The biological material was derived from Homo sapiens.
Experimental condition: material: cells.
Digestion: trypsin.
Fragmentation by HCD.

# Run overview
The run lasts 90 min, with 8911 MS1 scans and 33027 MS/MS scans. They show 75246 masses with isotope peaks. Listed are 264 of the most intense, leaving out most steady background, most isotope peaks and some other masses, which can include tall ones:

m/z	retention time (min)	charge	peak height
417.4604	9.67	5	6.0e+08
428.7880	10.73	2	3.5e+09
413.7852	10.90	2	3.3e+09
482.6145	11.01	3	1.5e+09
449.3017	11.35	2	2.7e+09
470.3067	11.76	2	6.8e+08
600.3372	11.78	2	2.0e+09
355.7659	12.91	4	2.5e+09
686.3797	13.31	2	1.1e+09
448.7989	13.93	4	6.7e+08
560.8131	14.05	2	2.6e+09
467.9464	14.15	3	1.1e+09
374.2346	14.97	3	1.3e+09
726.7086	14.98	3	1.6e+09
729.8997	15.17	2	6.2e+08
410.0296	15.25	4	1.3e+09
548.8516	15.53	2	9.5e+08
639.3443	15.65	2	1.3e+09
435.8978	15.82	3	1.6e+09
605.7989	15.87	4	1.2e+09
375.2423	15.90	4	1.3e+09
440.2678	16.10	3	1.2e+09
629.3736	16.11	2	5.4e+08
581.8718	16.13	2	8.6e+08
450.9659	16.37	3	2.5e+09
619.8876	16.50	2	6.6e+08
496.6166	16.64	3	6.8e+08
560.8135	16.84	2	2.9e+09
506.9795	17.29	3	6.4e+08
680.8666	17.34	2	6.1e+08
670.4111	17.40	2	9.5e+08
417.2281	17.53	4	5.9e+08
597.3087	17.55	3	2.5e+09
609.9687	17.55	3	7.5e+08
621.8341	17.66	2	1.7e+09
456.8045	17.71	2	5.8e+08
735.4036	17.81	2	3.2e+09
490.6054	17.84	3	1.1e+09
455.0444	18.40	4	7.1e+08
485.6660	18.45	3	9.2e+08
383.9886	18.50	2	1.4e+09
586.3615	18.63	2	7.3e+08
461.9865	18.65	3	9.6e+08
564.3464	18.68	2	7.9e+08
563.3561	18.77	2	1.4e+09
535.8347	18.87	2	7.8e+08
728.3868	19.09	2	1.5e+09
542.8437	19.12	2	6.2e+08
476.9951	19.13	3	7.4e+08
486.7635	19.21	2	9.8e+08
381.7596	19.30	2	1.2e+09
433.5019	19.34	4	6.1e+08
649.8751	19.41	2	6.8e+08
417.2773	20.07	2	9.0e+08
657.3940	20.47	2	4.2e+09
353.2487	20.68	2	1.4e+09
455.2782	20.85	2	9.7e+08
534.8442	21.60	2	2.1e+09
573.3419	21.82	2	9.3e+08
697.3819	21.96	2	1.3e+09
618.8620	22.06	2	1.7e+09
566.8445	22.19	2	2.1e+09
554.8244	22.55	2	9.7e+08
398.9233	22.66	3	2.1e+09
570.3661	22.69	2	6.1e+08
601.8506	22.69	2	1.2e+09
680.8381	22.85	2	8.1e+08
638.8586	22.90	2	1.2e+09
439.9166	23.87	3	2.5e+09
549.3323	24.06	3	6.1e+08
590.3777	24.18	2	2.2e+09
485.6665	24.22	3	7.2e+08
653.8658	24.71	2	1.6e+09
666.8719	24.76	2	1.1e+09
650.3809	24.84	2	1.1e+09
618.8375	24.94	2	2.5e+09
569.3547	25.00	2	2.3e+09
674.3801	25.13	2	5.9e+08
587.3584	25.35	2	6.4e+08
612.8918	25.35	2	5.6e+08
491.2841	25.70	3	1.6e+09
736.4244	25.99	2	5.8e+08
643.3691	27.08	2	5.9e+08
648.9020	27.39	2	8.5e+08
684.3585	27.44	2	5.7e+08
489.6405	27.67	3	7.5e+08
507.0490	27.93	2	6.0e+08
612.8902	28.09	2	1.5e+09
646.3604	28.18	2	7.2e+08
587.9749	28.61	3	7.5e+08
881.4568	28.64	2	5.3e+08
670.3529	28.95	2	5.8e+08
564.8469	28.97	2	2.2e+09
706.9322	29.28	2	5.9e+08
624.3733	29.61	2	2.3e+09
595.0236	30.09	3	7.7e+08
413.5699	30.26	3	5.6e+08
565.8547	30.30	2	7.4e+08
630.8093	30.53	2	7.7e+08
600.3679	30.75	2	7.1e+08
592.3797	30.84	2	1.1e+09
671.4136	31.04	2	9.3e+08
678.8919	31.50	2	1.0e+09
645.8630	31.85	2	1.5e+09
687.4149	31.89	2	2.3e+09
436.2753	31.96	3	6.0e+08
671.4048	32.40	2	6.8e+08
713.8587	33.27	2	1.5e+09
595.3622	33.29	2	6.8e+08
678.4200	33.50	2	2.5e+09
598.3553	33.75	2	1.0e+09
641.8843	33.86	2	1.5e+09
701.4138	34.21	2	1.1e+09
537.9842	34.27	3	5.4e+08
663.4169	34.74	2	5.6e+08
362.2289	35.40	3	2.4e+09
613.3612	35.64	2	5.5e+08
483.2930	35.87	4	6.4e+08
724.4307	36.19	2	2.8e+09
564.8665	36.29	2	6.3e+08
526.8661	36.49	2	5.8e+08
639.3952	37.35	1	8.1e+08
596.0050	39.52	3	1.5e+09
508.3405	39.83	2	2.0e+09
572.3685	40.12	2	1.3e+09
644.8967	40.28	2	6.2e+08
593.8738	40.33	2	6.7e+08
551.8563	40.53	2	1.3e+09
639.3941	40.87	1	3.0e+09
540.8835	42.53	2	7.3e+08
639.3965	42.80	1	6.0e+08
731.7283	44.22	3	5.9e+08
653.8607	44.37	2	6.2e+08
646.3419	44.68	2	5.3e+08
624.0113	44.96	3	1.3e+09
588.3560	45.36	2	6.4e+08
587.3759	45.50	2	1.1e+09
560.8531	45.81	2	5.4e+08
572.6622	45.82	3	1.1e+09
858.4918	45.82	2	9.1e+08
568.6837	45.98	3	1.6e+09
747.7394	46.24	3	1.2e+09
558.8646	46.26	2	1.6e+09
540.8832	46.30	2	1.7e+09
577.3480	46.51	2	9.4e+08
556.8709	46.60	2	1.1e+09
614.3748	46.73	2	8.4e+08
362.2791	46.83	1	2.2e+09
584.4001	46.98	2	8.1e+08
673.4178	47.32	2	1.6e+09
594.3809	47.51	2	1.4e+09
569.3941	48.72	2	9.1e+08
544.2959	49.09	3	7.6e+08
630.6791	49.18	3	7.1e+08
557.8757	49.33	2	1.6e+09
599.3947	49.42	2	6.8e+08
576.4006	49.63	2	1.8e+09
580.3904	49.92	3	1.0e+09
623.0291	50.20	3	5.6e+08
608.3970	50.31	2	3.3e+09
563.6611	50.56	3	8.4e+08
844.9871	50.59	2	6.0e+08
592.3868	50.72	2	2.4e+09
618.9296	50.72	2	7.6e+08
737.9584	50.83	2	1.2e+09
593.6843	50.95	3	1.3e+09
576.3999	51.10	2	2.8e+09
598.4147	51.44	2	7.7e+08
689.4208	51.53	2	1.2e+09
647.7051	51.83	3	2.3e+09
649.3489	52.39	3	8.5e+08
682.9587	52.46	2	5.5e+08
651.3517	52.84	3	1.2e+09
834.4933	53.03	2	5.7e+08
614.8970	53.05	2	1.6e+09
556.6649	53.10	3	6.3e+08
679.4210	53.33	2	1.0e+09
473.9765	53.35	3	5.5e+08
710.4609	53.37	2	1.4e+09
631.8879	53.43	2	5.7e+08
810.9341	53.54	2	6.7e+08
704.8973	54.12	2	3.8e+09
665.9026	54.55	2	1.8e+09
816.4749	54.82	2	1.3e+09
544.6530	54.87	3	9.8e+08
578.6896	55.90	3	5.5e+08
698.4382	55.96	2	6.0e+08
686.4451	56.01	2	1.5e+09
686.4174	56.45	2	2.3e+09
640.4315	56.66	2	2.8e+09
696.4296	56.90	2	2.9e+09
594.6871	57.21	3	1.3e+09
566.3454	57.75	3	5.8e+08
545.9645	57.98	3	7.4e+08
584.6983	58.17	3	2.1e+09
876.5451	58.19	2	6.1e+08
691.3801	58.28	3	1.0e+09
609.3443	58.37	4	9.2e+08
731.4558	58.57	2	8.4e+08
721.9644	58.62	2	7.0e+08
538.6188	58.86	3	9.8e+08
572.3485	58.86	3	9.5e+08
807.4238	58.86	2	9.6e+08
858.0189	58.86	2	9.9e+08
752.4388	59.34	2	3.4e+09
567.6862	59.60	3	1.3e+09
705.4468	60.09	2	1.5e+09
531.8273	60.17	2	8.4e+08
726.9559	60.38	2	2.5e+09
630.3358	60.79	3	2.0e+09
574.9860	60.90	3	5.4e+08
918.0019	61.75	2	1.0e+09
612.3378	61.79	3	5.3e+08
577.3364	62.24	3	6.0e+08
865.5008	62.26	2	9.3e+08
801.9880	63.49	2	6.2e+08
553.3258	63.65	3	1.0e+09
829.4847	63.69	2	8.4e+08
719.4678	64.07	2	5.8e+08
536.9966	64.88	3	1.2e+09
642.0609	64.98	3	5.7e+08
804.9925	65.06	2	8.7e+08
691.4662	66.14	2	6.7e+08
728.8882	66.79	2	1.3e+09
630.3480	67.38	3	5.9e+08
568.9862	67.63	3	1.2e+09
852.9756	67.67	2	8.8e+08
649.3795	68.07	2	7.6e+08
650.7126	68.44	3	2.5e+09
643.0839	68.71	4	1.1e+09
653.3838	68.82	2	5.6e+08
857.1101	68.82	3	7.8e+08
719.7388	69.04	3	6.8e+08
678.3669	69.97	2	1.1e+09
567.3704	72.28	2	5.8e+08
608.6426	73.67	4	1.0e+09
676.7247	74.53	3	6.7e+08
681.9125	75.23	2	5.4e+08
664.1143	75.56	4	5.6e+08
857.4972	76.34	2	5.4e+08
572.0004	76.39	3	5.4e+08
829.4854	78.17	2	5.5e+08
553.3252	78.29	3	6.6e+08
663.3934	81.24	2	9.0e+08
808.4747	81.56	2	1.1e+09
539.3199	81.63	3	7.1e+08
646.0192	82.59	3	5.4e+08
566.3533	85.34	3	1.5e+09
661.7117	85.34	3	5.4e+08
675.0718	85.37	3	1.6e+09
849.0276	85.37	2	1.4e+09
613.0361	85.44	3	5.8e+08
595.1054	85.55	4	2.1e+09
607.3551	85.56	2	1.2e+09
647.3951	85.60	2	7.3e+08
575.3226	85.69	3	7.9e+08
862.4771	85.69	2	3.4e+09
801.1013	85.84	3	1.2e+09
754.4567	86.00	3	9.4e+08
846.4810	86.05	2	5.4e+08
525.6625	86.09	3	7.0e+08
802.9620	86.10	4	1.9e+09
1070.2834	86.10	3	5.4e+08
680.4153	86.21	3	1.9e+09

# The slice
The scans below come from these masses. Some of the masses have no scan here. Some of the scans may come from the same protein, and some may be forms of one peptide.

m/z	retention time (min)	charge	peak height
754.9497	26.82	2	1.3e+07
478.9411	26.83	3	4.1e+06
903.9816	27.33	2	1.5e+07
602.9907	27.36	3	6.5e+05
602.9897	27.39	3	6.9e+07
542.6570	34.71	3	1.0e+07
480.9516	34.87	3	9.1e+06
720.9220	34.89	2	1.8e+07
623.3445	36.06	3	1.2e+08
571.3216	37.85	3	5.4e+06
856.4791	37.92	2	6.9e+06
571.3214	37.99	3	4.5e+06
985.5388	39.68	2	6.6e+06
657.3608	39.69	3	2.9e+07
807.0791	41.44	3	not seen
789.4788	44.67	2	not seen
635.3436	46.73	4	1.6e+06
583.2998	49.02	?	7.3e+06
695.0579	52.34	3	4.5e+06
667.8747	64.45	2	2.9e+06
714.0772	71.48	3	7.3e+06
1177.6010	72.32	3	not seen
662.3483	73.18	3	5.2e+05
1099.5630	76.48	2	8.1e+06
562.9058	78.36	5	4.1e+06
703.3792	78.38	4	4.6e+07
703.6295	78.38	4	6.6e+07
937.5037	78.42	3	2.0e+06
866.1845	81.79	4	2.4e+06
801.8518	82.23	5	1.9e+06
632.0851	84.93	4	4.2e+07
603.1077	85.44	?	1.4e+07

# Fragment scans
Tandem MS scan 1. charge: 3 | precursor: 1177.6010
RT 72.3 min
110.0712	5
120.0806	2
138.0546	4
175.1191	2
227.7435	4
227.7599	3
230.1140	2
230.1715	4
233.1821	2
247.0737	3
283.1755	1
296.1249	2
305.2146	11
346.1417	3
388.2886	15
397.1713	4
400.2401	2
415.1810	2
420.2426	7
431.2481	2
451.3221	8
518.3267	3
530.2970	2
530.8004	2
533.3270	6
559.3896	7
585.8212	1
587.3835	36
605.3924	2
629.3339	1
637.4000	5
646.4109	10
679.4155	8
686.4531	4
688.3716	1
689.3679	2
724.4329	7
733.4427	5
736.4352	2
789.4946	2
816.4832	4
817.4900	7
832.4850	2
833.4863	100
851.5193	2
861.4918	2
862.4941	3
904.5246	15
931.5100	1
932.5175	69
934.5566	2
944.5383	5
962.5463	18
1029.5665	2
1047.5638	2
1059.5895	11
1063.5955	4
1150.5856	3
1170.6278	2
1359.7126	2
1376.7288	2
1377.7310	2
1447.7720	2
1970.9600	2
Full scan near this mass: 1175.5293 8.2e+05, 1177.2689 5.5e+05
Fragment assignments:
y1 +K[TMTpro]: 451.3221
y2 +W: 637.4000
y3 +S: 724.4329
y4 +H: 861.4918
y4 2+: 431.2481
y6 2+ +PT: 530.2970
y9 2+ +STQ: 688.3716
b1 +[TMTpro]-D: 420.2426
b2 +L: 533.3270
b3 +L: 646.4109
b4 +S: 733.4427
b6 +TQ: 962.5463
b10: 1376.7288
y7-NH3: 1170.6278
y7-NH3 2+: 585.8212
b5-H2O: 816.4832
b6-H2O: 944.5383
b10-NH3: 1359.7126
a6: 934.5566
PSET internal: 415.1810
Imm-H: 110.0712
Imm-F: 120.0806
whole tag: 305.2146
y6 2+ 13C: 530.8004
b5-H2O 13C: 817.4900
y4 13C: 862.4941
b10 13C: 1377.7310
Plausible peptides:
  [TMTpro]-DLLSTQPSETLASSDSFASTQPTHSWK[TMTpro] with an M+1 precursor - 0.60
  [TMTpro]-DLLSTQ[Deamidated]PSETLASSDSFASTQPTHSWK[TMTpro] - 0.15
  [TMTpro]-DLLSTQPSETLASSDSFASTQ[Deamidated]PTHSWK[TMTpro] - 0.10
Source protein: Survival of motor neuron-related-splicing factor 30 (SMNDC1, O75940), if the peptide is right

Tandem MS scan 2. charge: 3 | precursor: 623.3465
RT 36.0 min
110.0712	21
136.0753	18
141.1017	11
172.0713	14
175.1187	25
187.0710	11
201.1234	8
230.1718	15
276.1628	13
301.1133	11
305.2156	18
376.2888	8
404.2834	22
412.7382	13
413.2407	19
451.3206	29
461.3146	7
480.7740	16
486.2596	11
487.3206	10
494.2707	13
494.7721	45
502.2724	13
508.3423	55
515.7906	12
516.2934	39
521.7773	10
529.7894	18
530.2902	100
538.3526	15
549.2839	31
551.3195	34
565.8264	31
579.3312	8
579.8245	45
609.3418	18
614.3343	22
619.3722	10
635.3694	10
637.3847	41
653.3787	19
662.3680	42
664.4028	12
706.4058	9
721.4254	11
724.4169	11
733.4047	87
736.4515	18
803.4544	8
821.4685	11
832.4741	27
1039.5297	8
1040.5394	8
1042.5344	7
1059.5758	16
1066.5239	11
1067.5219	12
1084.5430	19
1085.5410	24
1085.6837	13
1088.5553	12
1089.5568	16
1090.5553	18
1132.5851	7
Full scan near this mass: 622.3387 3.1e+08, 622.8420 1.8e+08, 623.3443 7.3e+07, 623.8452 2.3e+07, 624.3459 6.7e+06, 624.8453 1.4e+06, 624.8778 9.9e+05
Fragment assignments:
y1 +K[TMTpro]: 451.3206
y2 +G: 508.3423
y3 +E: 637.3847
y4 +V: 736.4515
b2 +[TMTpro]-ED: 549.2839
b3 +I: 662.3680
b4 +A: 733.4047
b5 +V: 832.4741
b8 +NGE: 1132.5851
y3-H2O: 619.3722
NGE internal: 301.1133
whole tag: 305.2156
Plausible peptides:
  [TMTpro]-EDIAVNGEVEGK[TMTpro] - 0.99
Source protein: Neurofilament medium polypeptide (NEFM, P07197)

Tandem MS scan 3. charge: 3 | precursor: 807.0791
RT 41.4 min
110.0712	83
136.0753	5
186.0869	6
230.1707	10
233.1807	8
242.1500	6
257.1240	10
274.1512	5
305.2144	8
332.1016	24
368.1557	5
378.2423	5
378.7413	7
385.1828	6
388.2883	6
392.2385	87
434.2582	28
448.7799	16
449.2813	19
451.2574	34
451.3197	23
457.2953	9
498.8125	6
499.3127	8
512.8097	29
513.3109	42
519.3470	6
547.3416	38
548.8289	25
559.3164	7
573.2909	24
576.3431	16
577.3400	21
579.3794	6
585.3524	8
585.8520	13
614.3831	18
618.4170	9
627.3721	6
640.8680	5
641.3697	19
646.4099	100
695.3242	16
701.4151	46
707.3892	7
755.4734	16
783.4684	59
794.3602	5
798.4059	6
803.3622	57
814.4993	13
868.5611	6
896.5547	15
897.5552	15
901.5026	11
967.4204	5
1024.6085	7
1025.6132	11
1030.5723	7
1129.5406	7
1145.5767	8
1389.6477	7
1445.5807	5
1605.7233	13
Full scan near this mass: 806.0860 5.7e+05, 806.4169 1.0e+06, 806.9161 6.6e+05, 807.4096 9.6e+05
Fragment assignments:
y1 +K[TMTpro]: 451.3197
y2 +Y: 614.3831
y3 +S: 701.4151
y4 +I: 814.4993
y6 +TD: 1030.5723
b2 +[TMTpro]-RD: 576.3431
b5 +PLD: 901.5026
b5 2+: 451.2574
b7 +ED: 1145.5767
b7 2+: 573.2909
b9 +ED: 1389.6477
b9 2+: 695.3242
b11 +TD: 1605.7233
b11 2+: 803.3622
b2-NH3: 559.3164
b11-H2O 2+: 794.3602
Imm-Y: 136.0753
whole tag: 305.2144
Plausible peptides:
  [TMTpro]-RDPLDEDEDTDISYK[TMTpro] - 0.99
Source protein: Sodium/bile acid cotransporter 4 (SLC10A4, Q96EP9)

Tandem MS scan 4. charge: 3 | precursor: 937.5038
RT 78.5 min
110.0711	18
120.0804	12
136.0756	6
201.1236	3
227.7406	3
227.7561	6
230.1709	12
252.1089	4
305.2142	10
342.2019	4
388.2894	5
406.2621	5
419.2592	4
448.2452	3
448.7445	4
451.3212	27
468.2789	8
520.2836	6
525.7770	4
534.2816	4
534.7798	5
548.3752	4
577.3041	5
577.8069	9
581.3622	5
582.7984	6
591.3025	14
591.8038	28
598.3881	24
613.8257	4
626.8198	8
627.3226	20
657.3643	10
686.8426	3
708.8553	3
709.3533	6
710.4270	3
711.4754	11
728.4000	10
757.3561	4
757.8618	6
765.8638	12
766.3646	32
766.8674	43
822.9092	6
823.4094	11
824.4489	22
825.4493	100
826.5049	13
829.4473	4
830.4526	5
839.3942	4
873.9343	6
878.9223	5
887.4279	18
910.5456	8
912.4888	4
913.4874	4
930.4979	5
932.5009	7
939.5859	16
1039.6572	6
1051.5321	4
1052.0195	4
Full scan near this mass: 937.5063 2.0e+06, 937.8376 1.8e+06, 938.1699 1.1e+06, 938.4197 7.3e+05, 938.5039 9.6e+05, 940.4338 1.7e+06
Fragment assignments:
y1 +K[TMTpro]: 451.3212
y2 +F: 598.3881
y3 +I: 711.4754
y4 +D: 826.5049
y5 +I: 939.5859
b1 +[TMTpro]-N: 419.2592
b3 +TH: 657.3643
b4 +A: 728.4000
b5 +T: 829.4473
b6 +T: 930.4979
b7 2+ +H: 534.2816
b8 2+ +N: 591.3025
b9 2+ +A: 626.8198
b11 2+ +YD: 765.8638
y2-NH3: 581.3622
y13-NH3 2+: 932.5009
b6-H2O: 912.4888
b8-NH3 2+: 582.7984
b11-NH3 2+: 757.3561
LEV internal: 342.2019
Imm-H: 110.0711
Imm-F: 120.0804
Imm-Y: 136.0756
whole tag: 305.2142
b7 2+ 13C: 534.7798
b11-NH3 2+ 13C: 757.8618
b6-H2O 13C: 913.4874
Plausible peptides:
  [TMTpro]-NTHATTHNAYDLEVIDIFK[TMTpro] - 0.99
Source protein: Poly [ADP-ribose] polymerase 1 (PARP1, P09874)

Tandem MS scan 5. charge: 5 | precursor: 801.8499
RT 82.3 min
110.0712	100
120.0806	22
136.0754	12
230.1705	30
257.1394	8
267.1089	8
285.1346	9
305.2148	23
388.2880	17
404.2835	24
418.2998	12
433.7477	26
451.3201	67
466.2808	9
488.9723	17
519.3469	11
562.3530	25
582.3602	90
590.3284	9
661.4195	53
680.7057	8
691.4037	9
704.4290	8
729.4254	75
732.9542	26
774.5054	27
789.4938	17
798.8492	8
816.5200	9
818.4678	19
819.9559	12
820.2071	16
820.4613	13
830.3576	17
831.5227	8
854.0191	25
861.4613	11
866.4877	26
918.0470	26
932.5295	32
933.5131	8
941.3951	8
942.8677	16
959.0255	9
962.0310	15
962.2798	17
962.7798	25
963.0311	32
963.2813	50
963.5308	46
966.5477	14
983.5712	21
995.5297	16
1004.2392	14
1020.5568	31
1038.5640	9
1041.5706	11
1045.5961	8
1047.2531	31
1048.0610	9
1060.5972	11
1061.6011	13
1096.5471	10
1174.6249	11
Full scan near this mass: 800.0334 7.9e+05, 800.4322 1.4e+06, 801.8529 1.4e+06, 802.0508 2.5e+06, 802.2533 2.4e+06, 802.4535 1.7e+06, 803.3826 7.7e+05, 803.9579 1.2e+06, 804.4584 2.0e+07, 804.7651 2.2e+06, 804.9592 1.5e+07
Fragment assignments:
y1 +K[TMTpro]: 451.3201
y2 +M: 582.3602
y3 +F: 729.4254
y4 +H: 866.4877
y4 2+: 433.7477
y5 +E: 995.5297
y7 2+ +AI: 590.3284
y12 2+: 1020.5568
y12 3+: 680.7057
b1 +[TMTpro]-V: 404.2835
b3 +GT: 562.3530
b4 +V: 661.4195
b5 +I: 774.5054
b6 +G: 831.5227
b9 2+ +SNK[TMTpro]: 732.9542
b10 2+ +L: 789.4938
b11 2+ +E: 854.0191
b12 2+ +Q: 918.0470
b13 2+ +M: 983.5712
b18 3+: 942.8677
b19 3+ +A: 966.5477
b20 3+ +I: 1004.2392
b21 3+ +E: 1047.2531
y11-H2O 2+: 963.0311
HF-CO internal: 257.1394
EH internal: 267.1089
HF internal: 285.1346
GSNK[TMTpro] internal: 691.4037
PSK[TMTpro]ED internal: 861.4613
Imm-H: 110.0712
Imm-F: 120.0806
whole tag: 305.2148
y11-H2O 2+ 13C: 963.5308
Plausible peptides:
  [TMTpro]-VGTVIGSNK[TMTpro]LEQMPSK[TMTpro]EDAIEHFMK[TMTpro] - 0.99
Source protein: Poly [ADP-ribose] polymerase 1 (PARP1, P09874)

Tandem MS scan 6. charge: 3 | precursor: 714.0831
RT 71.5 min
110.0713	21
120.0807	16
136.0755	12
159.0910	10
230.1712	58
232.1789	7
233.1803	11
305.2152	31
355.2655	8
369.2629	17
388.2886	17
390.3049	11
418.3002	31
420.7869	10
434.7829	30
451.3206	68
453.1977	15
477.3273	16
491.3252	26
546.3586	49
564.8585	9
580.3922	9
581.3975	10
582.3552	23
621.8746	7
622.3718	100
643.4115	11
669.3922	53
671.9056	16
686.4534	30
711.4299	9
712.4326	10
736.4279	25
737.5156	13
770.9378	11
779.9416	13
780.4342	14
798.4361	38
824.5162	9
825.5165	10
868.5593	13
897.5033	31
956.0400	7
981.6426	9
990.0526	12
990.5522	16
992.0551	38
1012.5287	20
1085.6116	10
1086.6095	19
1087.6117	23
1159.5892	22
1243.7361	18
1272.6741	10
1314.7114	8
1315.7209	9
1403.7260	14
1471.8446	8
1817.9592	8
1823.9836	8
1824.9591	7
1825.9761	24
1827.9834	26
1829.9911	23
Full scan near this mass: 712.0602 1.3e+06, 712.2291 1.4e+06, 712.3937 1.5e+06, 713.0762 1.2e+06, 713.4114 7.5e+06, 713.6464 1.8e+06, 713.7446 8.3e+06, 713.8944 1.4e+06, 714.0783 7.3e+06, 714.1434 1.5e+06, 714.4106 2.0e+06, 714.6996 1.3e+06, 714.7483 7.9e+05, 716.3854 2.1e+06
Fragment assignments:
y1 +K[TMTpro]: 451.3206
y2 +M: 582.3552
y3 +S: 669.3922
y4 +E: 798.4361
y5 +V: 897.5033
y6 +D: 1012.5287
y7 +F: 1159.5892
y8 +I: 1272.6741
y9 +M: 1403.7260
b1 +[TMTpro]-K[TMTpro]: 737.5156
b1 2+: 369.2629
b2 +M: 868.5593
b2 2+: 434.7829
b3 +I: 981.6426
b3 2+: 491.3252
b4 2+ +F: 564.8585
b5 +D: 1243.7361
b5 2+: 622.3718
b6 2+ +V: 671.9056
b7 +E: 1471.8446
b7 2+: 736.4279
b8 2+ +S: 779.9416
b8-H2O 2+: 770.9378
Imm-F: 120.0807
whole tag: 305.2152
Plausible peptides:
  [TMTpro]-K[TMTpro]MIFDVESMK[TMTpro] - 0.99
Source protein: Poly [ADP-ribose] polymerase 1 (PARP1, P09874)

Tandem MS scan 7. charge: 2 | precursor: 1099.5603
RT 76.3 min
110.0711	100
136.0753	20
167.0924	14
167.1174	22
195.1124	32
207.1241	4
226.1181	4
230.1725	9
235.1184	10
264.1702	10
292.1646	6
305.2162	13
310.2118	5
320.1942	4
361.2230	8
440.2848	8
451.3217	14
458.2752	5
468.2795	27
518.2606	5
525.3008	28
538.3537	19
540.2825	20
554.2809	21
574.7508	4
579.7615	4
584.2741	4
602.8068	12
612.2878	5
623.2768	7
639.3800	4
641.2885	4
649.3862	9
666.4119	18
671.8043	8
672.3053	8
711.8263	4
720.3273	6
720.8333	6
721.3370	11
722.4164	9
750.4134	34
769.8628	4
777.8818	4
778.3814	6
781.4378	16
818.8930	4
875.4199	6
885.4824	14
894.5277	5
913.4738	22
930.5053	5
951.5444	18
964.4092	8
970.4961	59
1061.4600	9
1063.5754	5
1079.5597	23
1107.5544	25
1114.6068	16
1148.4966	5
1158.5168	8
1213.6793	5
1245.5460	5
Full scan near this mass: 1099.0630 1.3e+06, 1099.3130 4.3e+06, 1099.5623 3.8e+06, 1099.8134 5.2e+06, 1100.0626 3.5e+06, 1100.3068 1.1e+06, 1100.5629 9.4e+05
Fragment assignments: no ion series assigned
Plausible peptides: none found
A peptide near this m/z would explain some peaks: [TMTpro]-YGPQYGHPPPPPPPPEYGPHADSPVLMVYGLDQSK[TMTpro]/4 at m/z 1099.07, with y1 451.3217, b2 525.3008, y2 538.3537, y3 666.4119, b4 750.4134, y4 781.4378, y5 894.5277, b5 913.4738, y6 951.5444, b6 970.4961, b7 1107.5544, y7 1114.6068, y8 1213.6793

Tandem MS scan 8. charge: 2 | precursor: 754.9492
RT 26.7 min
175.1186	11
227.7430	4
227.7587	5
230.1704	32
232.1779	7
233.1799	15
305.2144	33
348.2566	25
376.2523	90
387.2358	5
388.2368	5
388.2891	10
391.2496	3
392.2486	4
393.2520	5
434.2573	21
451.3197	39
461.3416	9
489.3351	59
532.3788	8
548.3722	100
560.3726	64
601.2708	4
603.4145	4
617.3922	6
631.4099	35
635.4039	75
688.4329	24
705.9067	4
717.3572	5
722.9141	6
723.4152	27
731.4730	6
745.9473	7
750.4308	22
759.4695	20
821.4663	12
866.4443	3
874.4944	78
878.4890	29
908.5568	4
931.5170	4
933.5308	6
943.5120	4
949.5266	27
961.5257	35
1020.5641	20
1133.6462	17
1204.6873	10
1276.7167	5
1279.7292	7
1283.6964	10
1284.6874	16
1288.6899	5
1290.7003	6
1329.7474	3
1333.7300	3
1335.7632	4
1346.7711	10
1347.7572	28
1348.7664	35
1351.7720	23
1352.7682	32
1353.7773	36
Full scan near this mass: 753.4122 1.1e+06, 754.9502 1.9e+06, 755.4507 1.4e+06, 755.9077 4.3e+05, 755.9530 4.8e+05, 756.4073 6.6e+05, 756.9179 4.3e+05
Fragment assignments:
y1 +K[TMTpro]: 451.3197
y2 +P: 548.3722
y3 +S: 635.4039
y4 +D: 750.4308
y5 +A: 821.4663
y6 +G: 878.4890
y7 +A: 949.5266
y8 +A: 1020.5641
y9 +L: 1133.6462
b1 +[TMTpro]-A: 376.2523
b2 +L: 489.3351
b3 +A: 560.3726
b4 +A: 631.4099
b5 +G: 688.4329
b6 +A: 759.4695
b7 +D: 874.4944
b8 +S: 961.5257
y3-H2O: 617.3922
y7-H2O: 931.5170
b8-H2O: 943.5120
a1: 348.2566
a2: 461.3416
a3: 532.3788
a4: 603.4145
a6: 731.4730
a8: 933.5308
precursor-H2O 2+: 745.9473
whole tag: 305.2144
Plausible peptides:
  [TMTpro]-ALAAGADSPK[TMTpro] - 0.99
Source protein: TBC1 domain family member 10B (TBC1D10B, Q4KMP7)

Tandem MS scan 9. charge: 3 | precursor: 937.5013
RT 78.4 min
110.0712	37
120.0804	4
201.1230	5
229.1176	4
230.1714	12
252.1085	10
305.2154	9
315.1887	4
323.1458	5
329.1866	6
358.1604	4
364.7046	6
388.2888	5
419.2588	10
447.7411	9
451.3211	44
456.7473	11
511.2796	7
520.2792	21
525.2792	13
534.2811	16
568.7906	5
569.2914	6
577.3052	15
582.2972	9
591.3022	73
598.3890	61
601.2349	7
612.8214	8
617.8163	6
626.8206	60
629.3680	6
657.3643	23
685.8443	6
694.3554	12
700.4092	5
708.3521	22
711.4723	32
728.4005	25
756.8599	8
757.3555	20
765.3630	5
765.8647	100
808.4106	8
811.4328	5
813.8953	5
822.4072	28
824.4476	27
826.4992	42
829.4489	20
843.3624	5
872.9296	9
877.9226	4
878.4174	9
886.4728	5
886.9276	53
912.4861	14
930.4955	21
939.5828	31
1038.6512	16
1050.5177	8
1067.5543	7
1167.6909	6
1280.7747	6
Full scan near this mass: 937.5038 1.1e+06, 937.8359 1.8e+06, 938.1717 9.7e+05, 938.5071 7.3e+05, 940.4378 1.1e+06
Same precursor as scan 4 and at about the same time. The peaks in common include that scan's b8 2+, b9 2+, b11 2+, y1, y2, y3, y4 and y5.
Fragment assignments:
y1 +K[TMTpro]: 451.3211
y2 +F: 598.3890
y3 +I: 711.4723
y4 +D: 826.4992
y5 +I: 939.5828
y6 +V: 1038.6512
y7 +E: 1167.6909
y8 +L: 1280.7747
b1 +[TMTpro]-N: 419.2588
b3 +TH: 657.3643
b3 2+: 329.1866
b4 +A: 728.4005
b4 2+: 364.7046
b5 +T: 829.4489
b6 +T: 930.4955
b7 +H: 1067.5543
b7 2+: 534.2811
b8 2+ +N: 591.3022
b9 2+ +A: 626.8206
b10 2+ +Y: 708.3521
b11 2+ +D: 765.8647
b12 2+ +L: 822.4072
b13 2+ +E: 886.9276
b16 2+ +VID: 1050.5177
b5-H2O: 811.4328
b6-H2O: 912.4861
b6-H2O 2+: 456.7473
b7-H2O 2+: 525.2792
b8-H2O 2+: 582.2972
b9-H2O 2+: 617.8163
b11-H2O 2+: 756.8599
b11-NH3 2+: 757.3555
b12-NH3 2+: 813.8953
b13-H2O 2+: 877.9226
b13-NH3 2+: 878.4174
a3: 629.3680
a4: 700.4092
DL-CO internal: 201.1230
DL internal: 229.1176
HN internal: 252.1085
HNA internal: 323.1458
DLE internal: 358.1604
Imm-H: 110.0712
Imm-F: 120.0804
whole tag: 305.2154
Plausible peptides:
  [TMTpro]-NTHATTHNAYDLEVIDIFK[TMTpro] - 0.99
Source protein: Poly [ADP-ribose] polymerase 1 (PARP1, P09874)

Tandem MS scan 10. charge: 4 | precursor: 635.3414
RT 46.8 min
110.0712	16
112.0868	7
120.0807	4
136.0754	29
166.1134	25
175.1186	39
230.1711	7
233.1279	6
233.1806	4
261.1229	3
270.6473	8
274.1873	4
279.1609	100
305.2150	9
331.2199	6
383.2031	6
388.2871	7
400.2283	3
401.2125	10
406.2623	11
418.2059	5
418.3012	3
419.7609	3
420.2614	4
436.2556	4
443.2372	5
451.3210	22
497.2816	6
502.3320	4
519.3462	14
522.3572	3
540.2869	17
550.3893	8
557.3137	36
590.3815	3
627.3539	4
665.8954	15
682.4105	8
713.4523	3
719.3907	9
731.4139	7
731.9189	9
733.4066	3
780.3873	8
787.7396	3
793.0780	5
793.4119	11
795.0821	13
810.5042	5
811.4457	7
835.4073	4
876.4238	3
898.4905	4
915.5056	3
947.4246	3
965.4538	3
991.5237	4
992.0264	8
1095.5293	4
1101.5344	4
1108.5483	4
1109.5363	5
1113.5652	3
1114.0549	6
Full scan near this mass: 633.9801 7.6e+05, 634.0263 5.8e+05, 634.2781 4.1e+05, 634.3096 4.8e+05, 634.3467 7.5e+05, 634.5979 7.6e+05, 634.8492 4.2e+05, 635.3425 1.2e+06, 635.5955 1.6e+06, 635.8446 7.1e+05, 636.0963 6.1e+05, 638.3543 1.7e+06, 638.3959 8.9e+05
Fragment assignments:
y1 +R: 175.1186
y2 +R: 331.2199
y2 2+: 166.1134
y4 +PE: 557.3137
y4 2+: 279.1609
y6 +YD: 835.4073
y6 2+: 418.2059
b1 +[TMTpro]-T: 406.2623
b2 +I: 519.3462
b3 +Y: 682.4105
b4 +E: 811.4457
b5 +S: 898.4905
b6 2+ +K[TMTpro]: 665.8954
b7 2+ +M: 731.4139
b11 2+: 991.5237
y3-NH3: 443.2372
y4-NH3: 540.2869
y4-NH3 2+: 270.6473
y7-NH3: 947.4246
PER internal: 383.2031
Imm-R-NH3: 112.0868
Imm-Y: 136.0754
whole tag: 305.2150
b7 2+ 13C: 731.9189
b11 2+ 13C: 992.0264
Plausible peptides:
  [TMTpro]-TIYESK[TMTpro]MIEYDPERR - 0.99
Source protein: H/ACA ribonucleoprotein complex subunit DKC1 (DKC1, O60832)

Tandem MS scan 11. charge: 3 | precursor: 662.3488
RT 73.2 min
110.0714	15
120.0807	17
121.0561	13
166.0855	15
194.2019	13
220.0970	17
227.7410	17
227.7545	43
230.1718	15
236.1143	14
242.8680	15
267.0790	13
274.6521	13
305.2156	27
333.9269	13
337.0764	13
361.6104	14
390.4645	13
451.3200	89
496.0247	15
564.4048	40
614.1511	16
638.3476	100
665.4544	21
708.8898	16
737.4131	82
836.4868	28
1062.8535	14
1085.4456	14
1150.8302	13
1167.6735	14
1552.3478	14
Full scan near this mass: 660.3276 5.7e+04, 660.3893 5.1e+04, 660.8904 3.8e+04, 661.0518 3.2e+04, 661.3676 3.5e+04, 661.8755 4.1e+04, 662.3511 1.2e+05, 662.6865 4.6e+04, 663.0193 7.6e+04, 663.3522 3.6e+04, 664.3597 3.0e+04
Fragment assignments: no ion series assigned
Plausible peptides: unassigned

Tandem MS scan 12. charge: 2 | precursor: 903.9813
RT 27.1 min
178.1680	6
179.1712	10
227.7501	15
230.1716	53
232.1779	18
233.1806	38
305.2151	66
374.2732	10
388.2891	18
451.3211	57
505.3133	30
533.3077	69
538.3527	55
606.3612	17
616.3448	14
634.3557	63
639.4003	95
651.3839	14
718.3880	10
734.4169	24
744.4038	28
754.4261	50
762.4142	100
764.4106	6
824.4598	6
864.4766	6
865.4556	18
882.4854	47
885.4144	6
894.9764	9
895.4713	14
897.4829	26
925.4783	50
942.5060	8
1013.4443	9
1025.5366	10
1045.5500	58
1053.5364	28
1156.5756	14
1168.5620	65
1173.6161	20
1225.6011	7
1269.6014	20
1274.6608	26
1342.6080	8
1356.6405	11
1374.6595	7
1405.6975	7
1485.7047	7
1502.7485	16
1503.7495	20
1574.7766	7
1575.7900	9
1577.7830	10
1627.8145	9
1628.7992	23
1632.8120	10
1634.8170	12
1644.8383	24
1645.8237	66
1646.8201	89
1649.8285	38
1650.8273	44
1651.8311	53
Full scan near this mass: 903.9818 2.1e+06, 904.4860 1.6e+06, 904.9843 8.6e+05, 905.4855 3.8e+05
Fragment assignments:
y1 +K[TMTpro]: 451.3211
y2 +S: 538.3527
y3 +T: 639.4003
y4 +D: 754.4261
y5 +Q: 882.4854
y6 +Y: 1045.5500
y7 +Q: 1173.6161
y8 +T: 1274.6608
y9 +M: 1405.6975
b2 +[TMTpro]-PM: 533.3077
b3 +T: 634.3557
b4 +Q: 762.4142
b5 +Y: 925.4783
b6 +Q: 1053.5364
b7 +D: 1168.5620
b8 +T: 1269.6014
b9 +S: 1356.6405
y5-H2O: 864.4766
y5-NH3: 865.4556
y7-NH3: 1156.5756
b3-H2O: 616.3448
b4-H2O: 744.4038
a1: 374.2732
a2: 505.3133
a3: 606.3612
a4: 734.4169
a5: 897.4829
a6: 1025.5366
precursor-H2O 2+: 894.9764
precursor-NH3 2+: 895.4713
whole tag: 305.2151
Plausible peptides:
  [TMTpro]-PMTQYQDTSK[TMTpro] - 0.99
Source protein: Survival of motor neuron-related-splicing factor 30 (SMNDC1, O75940)

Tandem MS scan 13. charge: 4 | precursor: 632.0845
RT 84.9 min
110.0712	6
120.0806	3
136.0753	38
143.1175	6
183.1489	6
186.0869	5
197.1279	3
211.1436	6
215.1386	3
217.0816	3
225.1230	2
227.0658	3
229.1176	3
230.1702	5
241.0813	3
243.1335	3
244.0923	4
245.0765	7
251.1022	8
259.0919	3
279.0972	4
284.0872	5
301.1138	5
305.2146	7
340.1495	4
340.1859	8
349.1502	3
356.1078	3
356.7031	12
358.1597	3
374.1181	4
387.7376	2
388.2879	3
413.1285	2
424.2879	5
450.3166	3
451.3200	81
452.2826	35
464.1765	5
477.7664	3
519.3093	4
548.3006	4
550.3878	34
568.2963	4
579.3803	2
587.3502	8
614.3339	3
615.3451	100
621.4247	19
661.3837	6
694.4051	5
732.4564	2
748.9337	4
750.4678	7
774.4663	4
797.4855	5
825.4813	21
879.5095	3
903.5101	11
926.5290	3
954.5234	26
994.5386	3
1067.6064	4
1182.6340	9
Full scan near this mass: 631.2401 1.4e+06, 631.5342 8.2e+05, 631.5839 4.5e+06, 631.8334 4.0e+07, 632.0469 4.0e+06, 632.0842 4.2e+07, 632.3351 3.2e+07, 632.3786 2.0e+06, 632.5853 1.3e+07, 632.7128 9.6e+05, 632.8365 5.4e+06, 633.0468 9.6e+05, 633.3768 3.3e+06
Fragment assignments:
y1 +K[TMTpro]: 451.3200
y2 +V: 550.3878
y3 +A: 621.4247
y4 +E: 750.4678
y5 +E: 879.5095
y6 +D: 994.5386
b1 +[TMTpro]-F: 452.2826
b2 +Y: 615.3451
b4 +PL: 825.4813
b5 +E: 954.5234
b6 +I: 1067.6064
b7 +D: 1182.6340
y4-H2O: 732.4564
a1: 424.2879
a2: 587.3502
a4: 797.4855
a5: 926.5290
PL-CO internal: 183.1489
GQ internal: 186.0869
PL internal: 211.1436
LE-CO internal: 215.1386
DE-CO internal: 217.0816
LE-H2O internal: 225.1230
DE-H2O internal: 227.0658
ID internal: 229.1176
EE-H2O internal: 241.0813
LE internal: 243.1335
QD internal: 244.0923
DE internal: 245.0765
DY-CO internal: 251.1022
EE internal: 259.0919
DY internal: 279.0972
GQD internal: 301.1138
EID-H2O internal: 340.1495
PLE internal: 340.1859
YGQ internal: 349.1502
DEE-H2O internal: 356.1078
EID internal: 358.1597
DEE internal: 374.1181
DYGQ internal: 464.1765
PLEID internal: 568.2963
Imm-F: 120.0806
Imm-Y: 136.0753
whole tag: 305.2146
Plausible peptides:
  [TMTpro]-FYPLEIDYGQDEEAVK[TMTpro] with an M+1 precursor - 0.99
Source protein: Poly [ADP-ribose] polymerase 1 (PARP1, P09874)

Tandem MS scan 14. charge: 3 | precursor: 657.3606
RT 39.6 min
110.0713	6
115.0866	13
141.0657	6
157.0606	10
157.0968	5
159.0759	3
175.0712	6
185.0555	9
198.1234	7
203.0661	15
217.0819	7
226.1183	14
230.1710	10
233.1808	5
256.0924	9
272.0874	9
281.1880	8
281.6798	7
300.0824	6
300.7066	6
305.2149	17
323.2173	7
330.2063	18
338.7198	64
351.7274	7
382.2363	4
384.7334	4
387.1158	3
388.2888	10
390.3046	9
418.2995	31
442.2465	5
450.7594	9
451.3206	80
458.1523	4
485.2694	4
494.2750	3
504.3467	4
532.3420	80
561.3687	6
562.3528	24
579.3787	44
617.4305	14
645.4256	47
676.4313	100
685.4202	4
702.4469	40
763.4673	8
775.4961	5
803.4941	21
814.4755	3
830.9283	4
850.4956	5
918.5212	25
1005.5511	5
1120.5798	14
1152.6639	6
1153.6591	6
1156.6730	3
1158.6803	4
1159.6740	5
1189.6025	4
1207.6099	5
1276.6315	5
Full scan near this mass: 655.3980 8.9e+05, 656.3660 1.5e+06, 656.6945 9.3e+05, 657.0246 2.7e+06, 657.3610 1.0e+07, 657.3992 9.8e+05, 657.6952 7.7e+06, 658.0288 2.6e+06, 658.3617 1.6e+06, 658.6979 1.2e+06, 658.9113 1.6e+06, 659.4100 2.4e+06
Fragment assignments:
y1 +K[TMTpro]: 451.3206
y2 +Q: 579.3787
y3 +P: 676.4313
y3 2+: 338.7198
y4 +S: 763.4673
y4 2+: 382.2363
y5 +S: 850.4956
b1 +[TMTpro]-L: 418.2995
b2 +N: 532.3420
b3 +L: 645.4256
b4 +G: 702.4469
b5 +T: 803.4941
b6 +D: 918.5212
b7 +S: 1005.5511
b8 +D: 1120.5798
b9 +S: 1207.6099
y2-H2O: 561.3687
y2-NH3: 562.3528
y2-NH3 2+: 281.6798
y3-NH3 2+: 330.2063
b4-NH3: 685.4202
b9-H2O: 1189.6025
b10-H2O: 1276.6315
a1: 390.3046
a2: 504.3467
a3: 617.4305
a5: 775.4961
GT-H2O internal: 141.0657
SS-H2O internal: 157.0606
GT internal: 159.0759
SS internal: 175.0712
DS-H2O internal: 185.0555
PQ-CO internal: 198.1234
DS internal: 203.0661
TD internal: 217.0819
PQ internal: 226.1183
whole tag: 305.2149
Plausible peptides:
  [TMTpro]-LNLGTDSDSSPQK[TMTpro] - 0.99
Source protein: Serine/threonine-protein kinase N1 (PKN1, Q16512)

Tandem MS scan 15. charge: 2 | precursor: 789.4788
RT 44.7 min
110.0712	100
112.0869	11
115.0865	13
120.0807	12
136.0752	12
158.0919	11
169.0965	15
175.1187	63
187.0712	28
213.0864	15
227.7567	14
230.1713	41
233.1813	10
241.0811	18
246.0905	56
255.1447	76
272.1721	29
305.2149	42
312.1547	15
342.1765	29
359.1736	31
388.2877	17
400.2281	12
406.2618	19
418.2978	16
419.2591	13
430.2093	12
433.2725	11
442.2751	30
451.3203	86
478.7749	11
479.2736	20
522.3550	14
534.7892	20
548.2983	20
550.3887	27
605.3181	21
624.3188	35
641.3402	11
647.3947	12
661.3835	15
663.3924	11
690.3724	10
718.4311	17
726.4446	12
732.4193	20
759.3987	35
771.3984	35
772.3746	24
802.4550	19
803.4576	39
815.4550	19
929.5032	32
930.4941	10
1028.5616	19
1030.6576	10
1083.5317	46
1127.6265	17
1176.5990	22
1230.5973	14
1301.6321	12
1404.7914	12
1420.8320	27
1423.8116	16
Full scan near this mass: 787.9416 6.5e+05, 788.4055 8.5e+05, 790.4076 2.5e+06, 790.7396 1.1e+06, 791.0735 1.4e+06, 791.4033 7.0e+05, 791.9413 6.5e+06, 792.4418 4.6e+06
Fragment assignments:
y1 +K[TMTpro]: 451.3203
y2 +V: 550.3887
y7: 1030.6576
b1 +[TMTpro]-N: 419.2591
b2 +E: 548.2983
b3 +G: 605.3181
b5 +PL: 815.4550
b6 +N: 929.5032
b7 +V: 1028.5616
b8 +V: 1127.6265
whole tag: 305.2149
Plausible peptides:
  [TMTpro]-NEGPLNVVK[TMTpro] - 0.99
Source protein: Zinc finger transcription factor Trps1 (TRPS1, Q9UHF7)

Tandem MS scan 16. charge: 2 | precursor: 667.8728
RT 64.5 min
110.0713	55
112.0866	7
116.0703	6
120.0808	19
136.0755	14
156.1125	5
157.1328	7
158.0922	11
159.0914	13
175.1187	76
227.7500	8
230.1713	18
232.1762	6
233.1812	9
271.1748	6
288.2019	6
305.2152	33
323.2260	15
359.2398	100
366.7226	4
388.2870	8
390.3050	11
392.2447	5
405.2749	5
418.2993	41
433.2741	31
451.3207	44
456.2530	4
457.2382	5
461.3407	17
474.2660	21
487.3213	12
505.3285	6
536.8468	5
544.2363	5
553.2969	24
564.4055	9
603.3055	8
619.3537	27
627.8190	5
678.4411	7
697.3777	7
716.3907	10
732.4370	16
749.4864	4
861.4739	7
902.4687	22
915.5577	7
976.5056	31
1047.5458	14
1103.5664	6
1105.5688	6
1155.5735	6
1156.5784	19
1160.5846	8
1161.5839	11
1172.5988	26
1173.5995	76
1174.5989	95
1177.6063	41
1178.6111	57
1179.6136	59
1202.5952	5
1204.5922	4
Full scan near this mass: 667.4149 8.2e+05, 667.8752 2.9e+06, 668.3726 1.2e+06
Fragment assignments:
y1 +R: 175.1187
y2 +L: 288.2019
y3 +A: 359.2398
y4 +D: 474.2660
y5 +E: 603.3055
y6 +L: 716.3907
y7 +W: 902.4687
b1 +[TMTpro]-Q: 433.2741
b2 +W: 619.3537
b3 +L: 732.4370
b4 +E: 861.4739
b5 +D: 976.5056
b6 +A: 1047.5458
y1-NH3: 158.0922
y2-NH3: 271.1748
y4-H2O: 456.2530
y4-NH3: 457.2382
a1: 405.2749
WLED internal: 544.2363
Imm-R-NH3: 112.0866
Imm-W: 159.0914
whole tag: 305.2152
Plausible peptides:
  [TMTpro]-QWLEDALR - 0.99
Source protein: Ras-related protein Rab-36 (RAB36, O95755)

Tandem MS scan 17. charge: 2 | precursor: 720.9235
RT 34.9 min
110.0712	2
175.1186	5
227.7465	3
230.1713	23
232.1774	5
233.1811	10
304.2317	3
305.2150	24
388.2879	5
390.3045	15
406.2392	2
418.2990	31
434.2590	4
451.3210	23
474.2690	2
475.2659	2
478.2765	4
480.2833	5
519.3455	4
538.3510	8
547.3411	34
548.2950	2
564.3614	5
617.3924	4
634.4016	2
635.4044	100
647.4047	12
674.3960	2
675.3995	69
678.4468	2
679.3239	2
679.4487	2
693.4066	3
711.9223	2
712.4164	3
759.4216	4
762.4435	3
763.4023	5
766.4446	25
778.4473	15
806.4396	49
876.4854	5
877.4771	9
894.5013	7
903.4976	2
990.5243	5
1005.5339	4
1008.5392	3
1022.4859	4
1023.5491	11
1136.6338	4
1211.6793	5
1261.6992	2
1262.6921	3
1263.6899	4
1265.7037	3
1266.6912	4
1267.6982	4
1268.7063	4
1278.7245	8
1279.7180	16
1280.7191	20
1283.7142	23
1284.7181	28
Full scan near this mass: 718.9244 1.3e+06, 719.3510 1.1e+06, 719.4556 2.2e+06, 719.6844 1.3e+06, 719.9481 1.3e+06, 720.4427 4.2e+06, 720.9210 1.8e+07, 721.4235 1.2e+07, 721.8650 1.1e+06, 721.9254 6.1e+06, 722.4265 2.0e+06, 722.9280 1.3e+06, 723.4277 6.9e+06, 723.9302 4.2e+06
Fragment assignments:
y1 +K[TMTpro]: 451.3210
y2 +S: 538.3510
y3 +P: 635.4044
y4 +M: 766.4446
y5 +Q: 894.5013
y6 +E: 1023.5491
b1 +[TMTpro]-L: 418.2990
b2 +E: 547.3411
b3 +Q: 675.3995
b4 +M: 806.4396
b5 +P: 903.4976
b6 +S: 990.5243
y3-H2O: 617.3924
y5-H2O: 876.4854
y5-NH3: 877.4771
y6-H2O: 1005.5339
a1: 390.3045
a2: 519.3455
a3: 647.4047
a4: 778.4473
precursor-H2O 2+: 711.9223
whole tag: 305.2150
Plausible peptides:
  [TMTpro]-LEQMPSK[TMTpro] - 0.99
Source protein: Poly [ADP-ribose] polymerase 1 (PARP1, P09874)

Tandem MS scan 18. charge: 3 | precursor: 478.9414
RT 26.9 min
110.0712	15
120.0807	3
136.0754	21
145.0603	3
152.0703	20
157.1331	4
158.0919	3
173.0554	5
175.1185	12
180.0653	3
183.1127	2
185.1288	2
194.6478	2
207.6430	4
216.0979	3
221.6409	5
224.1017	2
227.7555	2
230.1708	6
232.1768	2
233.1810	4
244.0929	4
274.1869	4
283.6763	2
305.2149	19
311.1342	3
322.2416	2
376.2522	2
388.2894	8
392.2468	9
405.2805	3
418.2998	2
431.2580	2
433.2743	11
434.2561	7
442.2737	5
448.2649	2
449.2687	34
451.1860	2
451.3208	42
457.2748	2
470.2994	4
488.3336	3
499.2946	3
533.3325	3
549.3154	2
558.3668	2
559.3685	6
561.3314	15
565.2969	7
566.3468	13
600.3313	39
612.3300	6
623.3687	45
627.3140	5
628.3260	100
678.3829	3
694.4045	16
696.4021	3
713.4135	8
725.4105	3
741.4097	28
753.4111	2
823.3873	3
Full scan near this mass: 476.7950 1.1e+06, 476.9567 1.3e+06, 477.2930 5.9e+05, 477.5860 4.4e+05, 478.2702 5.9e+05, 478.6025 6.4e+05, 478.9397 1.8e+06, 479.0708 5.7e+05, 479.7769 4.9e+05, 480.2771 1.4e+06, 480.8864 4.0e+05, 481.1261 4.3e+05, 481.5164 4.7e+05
Fragment assignments: no ion series assigned
Plausible peptides: none found

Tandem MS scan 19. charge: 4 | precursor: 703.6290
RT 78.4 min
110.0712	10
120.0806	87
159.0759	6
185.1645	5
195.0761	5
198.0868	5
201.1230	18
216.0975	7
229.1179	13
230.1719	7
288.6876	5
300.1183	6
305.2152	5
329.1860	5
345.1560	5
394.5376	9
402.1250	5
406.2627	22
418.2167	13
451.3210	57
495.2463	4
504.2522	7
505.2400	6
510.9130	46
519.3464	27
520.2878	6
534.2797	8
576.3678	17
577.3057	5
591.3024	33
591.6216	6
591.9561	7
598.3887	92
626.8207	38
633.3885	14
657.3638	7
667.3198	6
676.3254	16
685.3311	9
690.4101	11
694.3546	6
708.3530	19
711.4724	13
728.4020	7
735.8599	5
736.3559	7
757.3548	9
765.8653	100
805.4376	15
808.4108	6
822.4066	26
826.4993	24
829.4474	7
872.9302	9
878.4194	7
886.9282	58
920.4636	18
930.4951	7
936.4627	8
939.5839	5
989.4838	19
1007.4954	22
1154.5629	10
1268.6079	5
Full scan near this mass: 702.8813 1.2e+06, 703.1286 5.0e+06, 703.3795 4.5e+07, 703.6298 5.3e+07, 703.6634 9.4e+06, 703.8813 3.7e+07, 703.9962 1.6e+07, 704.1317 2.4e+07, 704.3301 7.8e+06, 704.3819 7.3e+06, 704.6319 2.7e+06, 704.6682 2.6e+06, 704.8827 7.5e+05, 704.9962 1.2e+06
Fragment assignments:
y1 +K[TMTpro]: 451.3210
y2 +F: 598.3887
y3 +I: 711.4724
y4 +D: 826.4993
y5 +I: 939.5839
b3 +[TMTpro]-NTH: 657.3638
b3 2+: 329.1860
b4 +A: 728.4020
b5 +T: 829.4474
b6 +T: 930.4951
b7 2+ +H: 534.2797
b8 2+ +N: 591.3024
b8 3+: 394.5376
b9 2+ +A: 626.8207
b9 3+: 418.2167
b10 2+ +Y: 708.3530
b11 2+ +D: 765.8653
b11 3+: 510.9130
b12 2+ +L: 822.4066
b13 2+ +E: 886.9282
b13 3+: 591.6216
b14 2+ +V: 936.4627
b11-NH3 2+: 757.3548
b13-NH3 2+: 878.4194
DL-CO internal: 201.1230
DL internal: 229.1179
Imm-H: 110.0712
Imm-F: 120.0806
whole tag: 305.2152
b13 3+ 13C: 591.9561
Plausible peptides:
  [TMTpro]-NTHATTHNAYDLEVIDIFK[TMTpro] with an M+1 precursor - 0.98
Source protein: Poly [ADP-ribose] polymerase 1 (PARP1, P09874)

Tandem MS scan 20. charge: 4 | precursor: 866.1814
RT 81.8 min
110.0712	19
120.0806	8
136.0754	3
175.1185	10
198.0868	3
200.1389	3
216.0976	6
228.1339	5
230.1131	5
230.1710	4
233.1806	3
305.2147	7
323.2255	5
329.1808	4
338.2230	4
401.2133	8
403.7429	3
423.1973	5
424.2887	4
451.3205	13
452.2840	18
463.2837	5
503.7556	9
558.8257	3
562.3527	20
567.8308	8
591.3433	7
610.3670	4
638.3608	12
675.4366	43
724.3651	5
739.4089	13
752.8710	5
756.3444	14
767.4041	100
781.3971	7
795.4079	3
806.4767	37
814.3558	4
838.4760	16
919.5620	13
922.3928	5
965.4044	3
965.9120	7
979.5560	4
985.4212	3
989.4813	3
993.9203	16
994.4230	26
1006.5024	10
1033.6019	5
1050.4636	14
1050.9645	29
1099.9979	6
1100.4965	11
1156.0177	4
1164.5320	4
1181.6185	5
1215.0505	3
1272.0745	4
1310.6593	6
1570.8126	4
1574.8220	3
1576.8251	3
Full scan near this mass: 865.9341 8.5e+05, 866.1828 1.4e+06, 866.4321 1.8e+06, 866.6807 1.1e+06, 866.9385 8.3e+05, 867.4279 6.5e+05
Fragment assignments:
y1 +R: 175.1185
y3 +PE: 401.2133
y8: 1006.5024
y8 2+: 503.7556
y12 2+: 756.3444
y16 2+: 965.4044
y17 2+ +G: 993.9203
y18 2+ +L: 1050.4636
y19 2+ +V: 1099.9979
b2 +[TMTpro]-GT: 463.2837
b3 +V: 562.3527
b4 +L: 675.4366
b5 +M: 806.4767
b6 +L: 919.5620
b7 +N: 1033.6019
y8-NH3: 989.4813
LNT internal: 329.1808
Imm-F: 120.0806
whole tag: 305.2147
y16 2+ 13C: 965.9120
y17 2+ 13C: 994.4230
y18 2+ 13C: 1050.9645
y19 2+ 13C: 1100.4965
Plausible peptides:
  [TMTpro]-GTVLMLNTQVLGSSEDNFEDSSQFRPER with an M+1 precursor - 0.95
Source protein: 1,25-dihydroxyvitamin D(3) 24-hydroxylase, mitochondrial (CYP24A1, Q07973)

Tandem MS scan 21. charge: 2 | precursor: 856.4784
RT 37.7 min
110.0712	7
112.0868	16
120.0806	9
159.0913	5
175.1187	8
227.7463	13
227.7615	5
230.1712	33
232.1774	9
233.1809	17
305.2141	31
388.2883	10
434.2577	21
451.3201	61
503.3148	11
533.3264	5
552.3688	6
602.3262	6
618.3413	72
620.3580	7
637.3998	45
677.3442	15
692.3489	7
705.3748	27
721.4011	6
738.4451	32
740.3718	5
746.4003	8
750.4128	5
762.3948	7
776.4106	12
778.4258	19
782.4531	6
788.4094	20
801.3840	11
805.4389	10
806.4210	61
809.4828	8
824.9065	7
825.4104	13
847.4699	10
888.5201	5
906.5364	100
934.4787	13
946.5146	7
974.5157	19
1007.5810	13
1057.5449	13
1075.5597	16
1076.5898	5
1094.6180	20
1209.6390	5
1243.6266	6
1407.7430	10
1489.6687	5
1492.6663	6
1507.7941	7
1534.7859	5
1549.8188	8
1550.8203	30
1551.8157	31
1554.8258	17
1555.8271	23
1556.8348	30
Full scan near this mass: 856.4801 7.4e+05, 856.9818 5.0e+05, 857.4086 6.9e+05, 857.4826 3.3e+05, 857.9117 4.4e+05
Fragment assignments:
y1 +K[TMTpro]: 451.3201
y2 +W: 637.3998
y3 +T: 738.4451
y4 +A: 809.4828
y5 +P: 906.5364
y6 +T: 1007.5810
y7 +S: 1094.6180
y8 +D: 1209.6390
b2 +[TMTpro]-PT: 503.3148
b3 +D: 618.3413
b4 +S: 705.3748
b5 +T: 806.4210
b7 +PA: 974.5157
b8 +T: 1075.5597
y5-H2O: 888.5201
b5-H2O: 788.4094
b8-H2O: 1057.5449
b9-H2O: 1243.6266
a5: 778.4258
a7: 946.5146
precursor-H2O 2+: 847.4699
Imm-W: 159.0913
whole tag: 305.2141
Plausible peptides:
  [TMTpro]-PTDSTPATWK[TMTpro] - 0.99
Source protein: H/ACA ribonucleoprotein complex subunit DKC1 (DKC1, O60832)

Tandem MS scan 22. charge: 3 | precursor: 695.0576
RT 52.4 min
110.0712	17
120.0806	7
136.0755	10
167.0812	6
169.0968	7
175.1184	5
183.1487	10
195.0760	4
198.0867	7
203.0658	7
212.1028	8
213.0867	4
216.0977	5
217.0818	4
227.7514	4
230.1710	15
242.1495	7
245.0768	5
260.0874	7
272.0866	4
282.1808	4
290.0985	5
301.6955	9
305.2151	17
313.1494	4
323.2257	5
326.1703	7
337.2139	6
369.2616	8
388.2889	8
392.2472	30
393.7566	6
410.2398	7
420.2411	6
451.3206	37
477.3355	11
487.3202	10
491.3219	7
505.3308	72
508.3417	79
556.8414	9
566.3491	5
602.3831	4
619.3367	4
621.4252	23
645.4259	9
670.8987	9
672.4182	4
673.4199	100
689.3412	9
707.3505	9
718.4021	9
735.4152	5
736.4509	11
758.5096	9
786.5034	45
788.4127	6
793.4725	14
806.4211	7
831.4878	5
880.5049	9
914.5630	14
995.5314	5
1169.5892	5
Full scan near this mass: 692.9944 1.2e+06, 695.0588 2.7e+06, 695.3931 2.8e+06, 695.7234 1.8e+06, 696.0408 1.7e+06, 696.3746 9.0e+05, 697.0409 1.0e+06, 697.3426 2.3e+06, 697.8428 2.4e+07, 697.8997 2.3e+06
Fragment assignments:
y1 +K[TMTpro]: 451.3206
y2 +G: 508.3417
y3 +L: 621.4252
y4 +D: 736.4509
y5 +G: 793.4725
y6 +S: 880.5049
y7 +D: 995.5314
y9 +SS: 1169.5892
b1 +[TMTpro]-S: 392.2472
b2 +I: 505.3308
b3 +P: 602.3831
b4 +A: 673.4199
b5 +L: 786.5034
b6 +Q: 914.5630
b2-H2O: 487.3202
a2: 477.3355
a4: 645.4259
a5: 758.5096
PA internal: 169.0968
QS-H2O internal: 198.0867
SD internal: 203.0658
QS internal: 216.0977
LQ internal: 242.1495
DSG internal: 260.0874
SSD-H2O internal: 272.0866
IPA internal: 282.1808
SSD internal: 290.0985
PALQ internal: 410.2398
whole tag: 305.2151
Plausible peptides:
  [TMTpro]-SIPALQSSDSGDLGK[TMTpro] - 0.99
Source protein: Zinc finger transcription factor Trps1 (TRPS1, Q9UHF7)

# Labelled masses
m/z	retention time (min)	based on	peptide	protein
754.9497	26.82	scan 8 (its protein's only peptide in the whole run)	[TMTpro]-ALAAGADSPK[TMTpro]	TBC1D10B (rests on one peptide)
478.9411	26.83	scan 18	unknown	-
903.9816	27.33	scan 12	[TMTpro]-PMTQYQDTSK[TMTpro]	SMNDC1
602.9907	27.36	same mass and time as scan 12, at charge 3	[TMTpro]-PMTQYQDTSK[TMTpro]	SMNDC1
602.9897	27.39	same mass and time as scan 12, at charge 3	[TMTpro]-PMTQYQDTSK[TMTpro]	SMNDC1
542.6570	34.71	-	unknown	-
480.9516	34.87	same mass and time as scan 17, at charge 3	[TMTpro]-LEQMPSK[TMTpro]	PARP1
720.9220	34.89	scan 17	[TMTpro]-LEQMPSK[TMTpro]	PARP1
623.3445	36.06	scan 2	[TMTpro]-EDIAVNGEVEGK[TMTpro]	NEFM
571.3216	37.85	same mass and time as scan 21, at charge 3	[TMTpro]-PTDSTPATWK[TMTpro]	DKC1
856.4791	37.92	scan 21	[TMTpro]-PTDSTPATWK[TMTpro]	DKC1
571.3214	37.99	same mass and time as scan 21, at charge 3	[TMTpro]-PTDSTPATWK[TMTpro]	DKC1
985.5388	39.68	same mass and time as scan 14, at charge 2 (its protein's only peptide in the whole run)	[TMTpro]-LNLGTDSDSSPQK[TMTpro]	PKN1 (rests on one peptide)
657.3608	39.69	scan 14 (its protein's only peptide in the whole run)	[TMTpro]-LNLGTDSDSSPQK[TMTpro]	PKN1 (rests on one peptide)
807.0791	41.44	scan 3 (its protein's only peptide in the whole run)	[TMTpro]-RDPLDEDEDTDISYK[TMTpro]	SLC10A4 (rests on one peptide)
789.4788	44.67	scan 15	[TMTpro]-NEGPLNVVK[TMTpro]	TRPS1
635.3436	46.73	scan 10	[TMTpro]-TIYESK[TMTpro]MIEYDPERR	DKC1
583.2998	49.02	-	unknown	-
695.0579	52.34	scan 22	[TMTpro]-SIPALQSSDSGDLGK[TMTpro]	TRPS1
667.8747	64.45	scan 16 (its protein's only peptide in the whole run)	[TMTpro]-QWLEDALR	RAB36 (rests on one peptide)
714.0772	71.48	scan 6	[TMTpro]-K[TMTpro]MIFDVESMK[TMTpro]	PARP1
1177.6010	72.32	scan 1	[TMTpro]-DLLSTQPSETLASSDSFASTQPTHSWK[TMTpro] with an M+1 precursor (uncertain)	SMNDC1, if the peptide is right
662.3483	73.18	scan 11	unknown	-
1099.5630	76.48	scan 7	unknown	-
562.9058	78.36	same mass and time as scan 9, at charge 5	[TMTpro]-NTHATTHNAYDLEVIDIFK[TMTpro]	PARP1
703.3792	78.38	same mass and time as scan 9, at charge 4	[TMTpro]-NTHATTHNAYDLEVIDIFK[TMTpro]	PARP1
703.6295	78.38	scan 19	[TMTpro]-NTHATTHNAYDLEVIDIFK[TMTpro] with an M+1 precursor	PARP1
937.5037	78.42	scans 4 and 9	[TMTpro]-NTHATTHNAYDLEVIDIFK[TMTpro]	PARP1
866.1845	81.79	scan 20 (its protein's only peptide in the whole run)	[TMTpro]-GTVLMLNTQVLGSSEDNFEDSSQFRPER with an M+1 precursor	CYP24A1 (rests on one peptide)
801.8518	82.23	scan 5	[TMTpro]-VGTVIGSNK[TMTpro]LEQMPSK[TMTpro]EDAIEHFMK[TMTpro]	PARP1
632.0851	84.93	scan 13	[TMTpro]-FYPLEIDYGQDEEAVK[TMTpro] with an M+1 precursor	PARP1
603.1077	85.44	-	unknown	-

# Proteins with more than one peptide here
- Scans 4, 5, 6, 9, 13, 17 and 19: 5 peptides of Poly [ADP-ribose] polymerase 1 (PARP1, P09874). These scans cover residues 592-616, 638-653, 674-683 and 820-838 of its 1014 residues.
- Scans 10 and 21: 2 peptides of H/ACA ribonucleoprotein complex subunit DKC1 (DKC1, O60832). These scans cover residues 198-212 and 404-413 of its 514 residues.
- Scans 15 and 22: 2 peptides of Zinc finger transcription factor Trps1 (TRPS1, Q9UHF7). These scans cover residues 382-396 and 1193-1201 of its 1281 residues.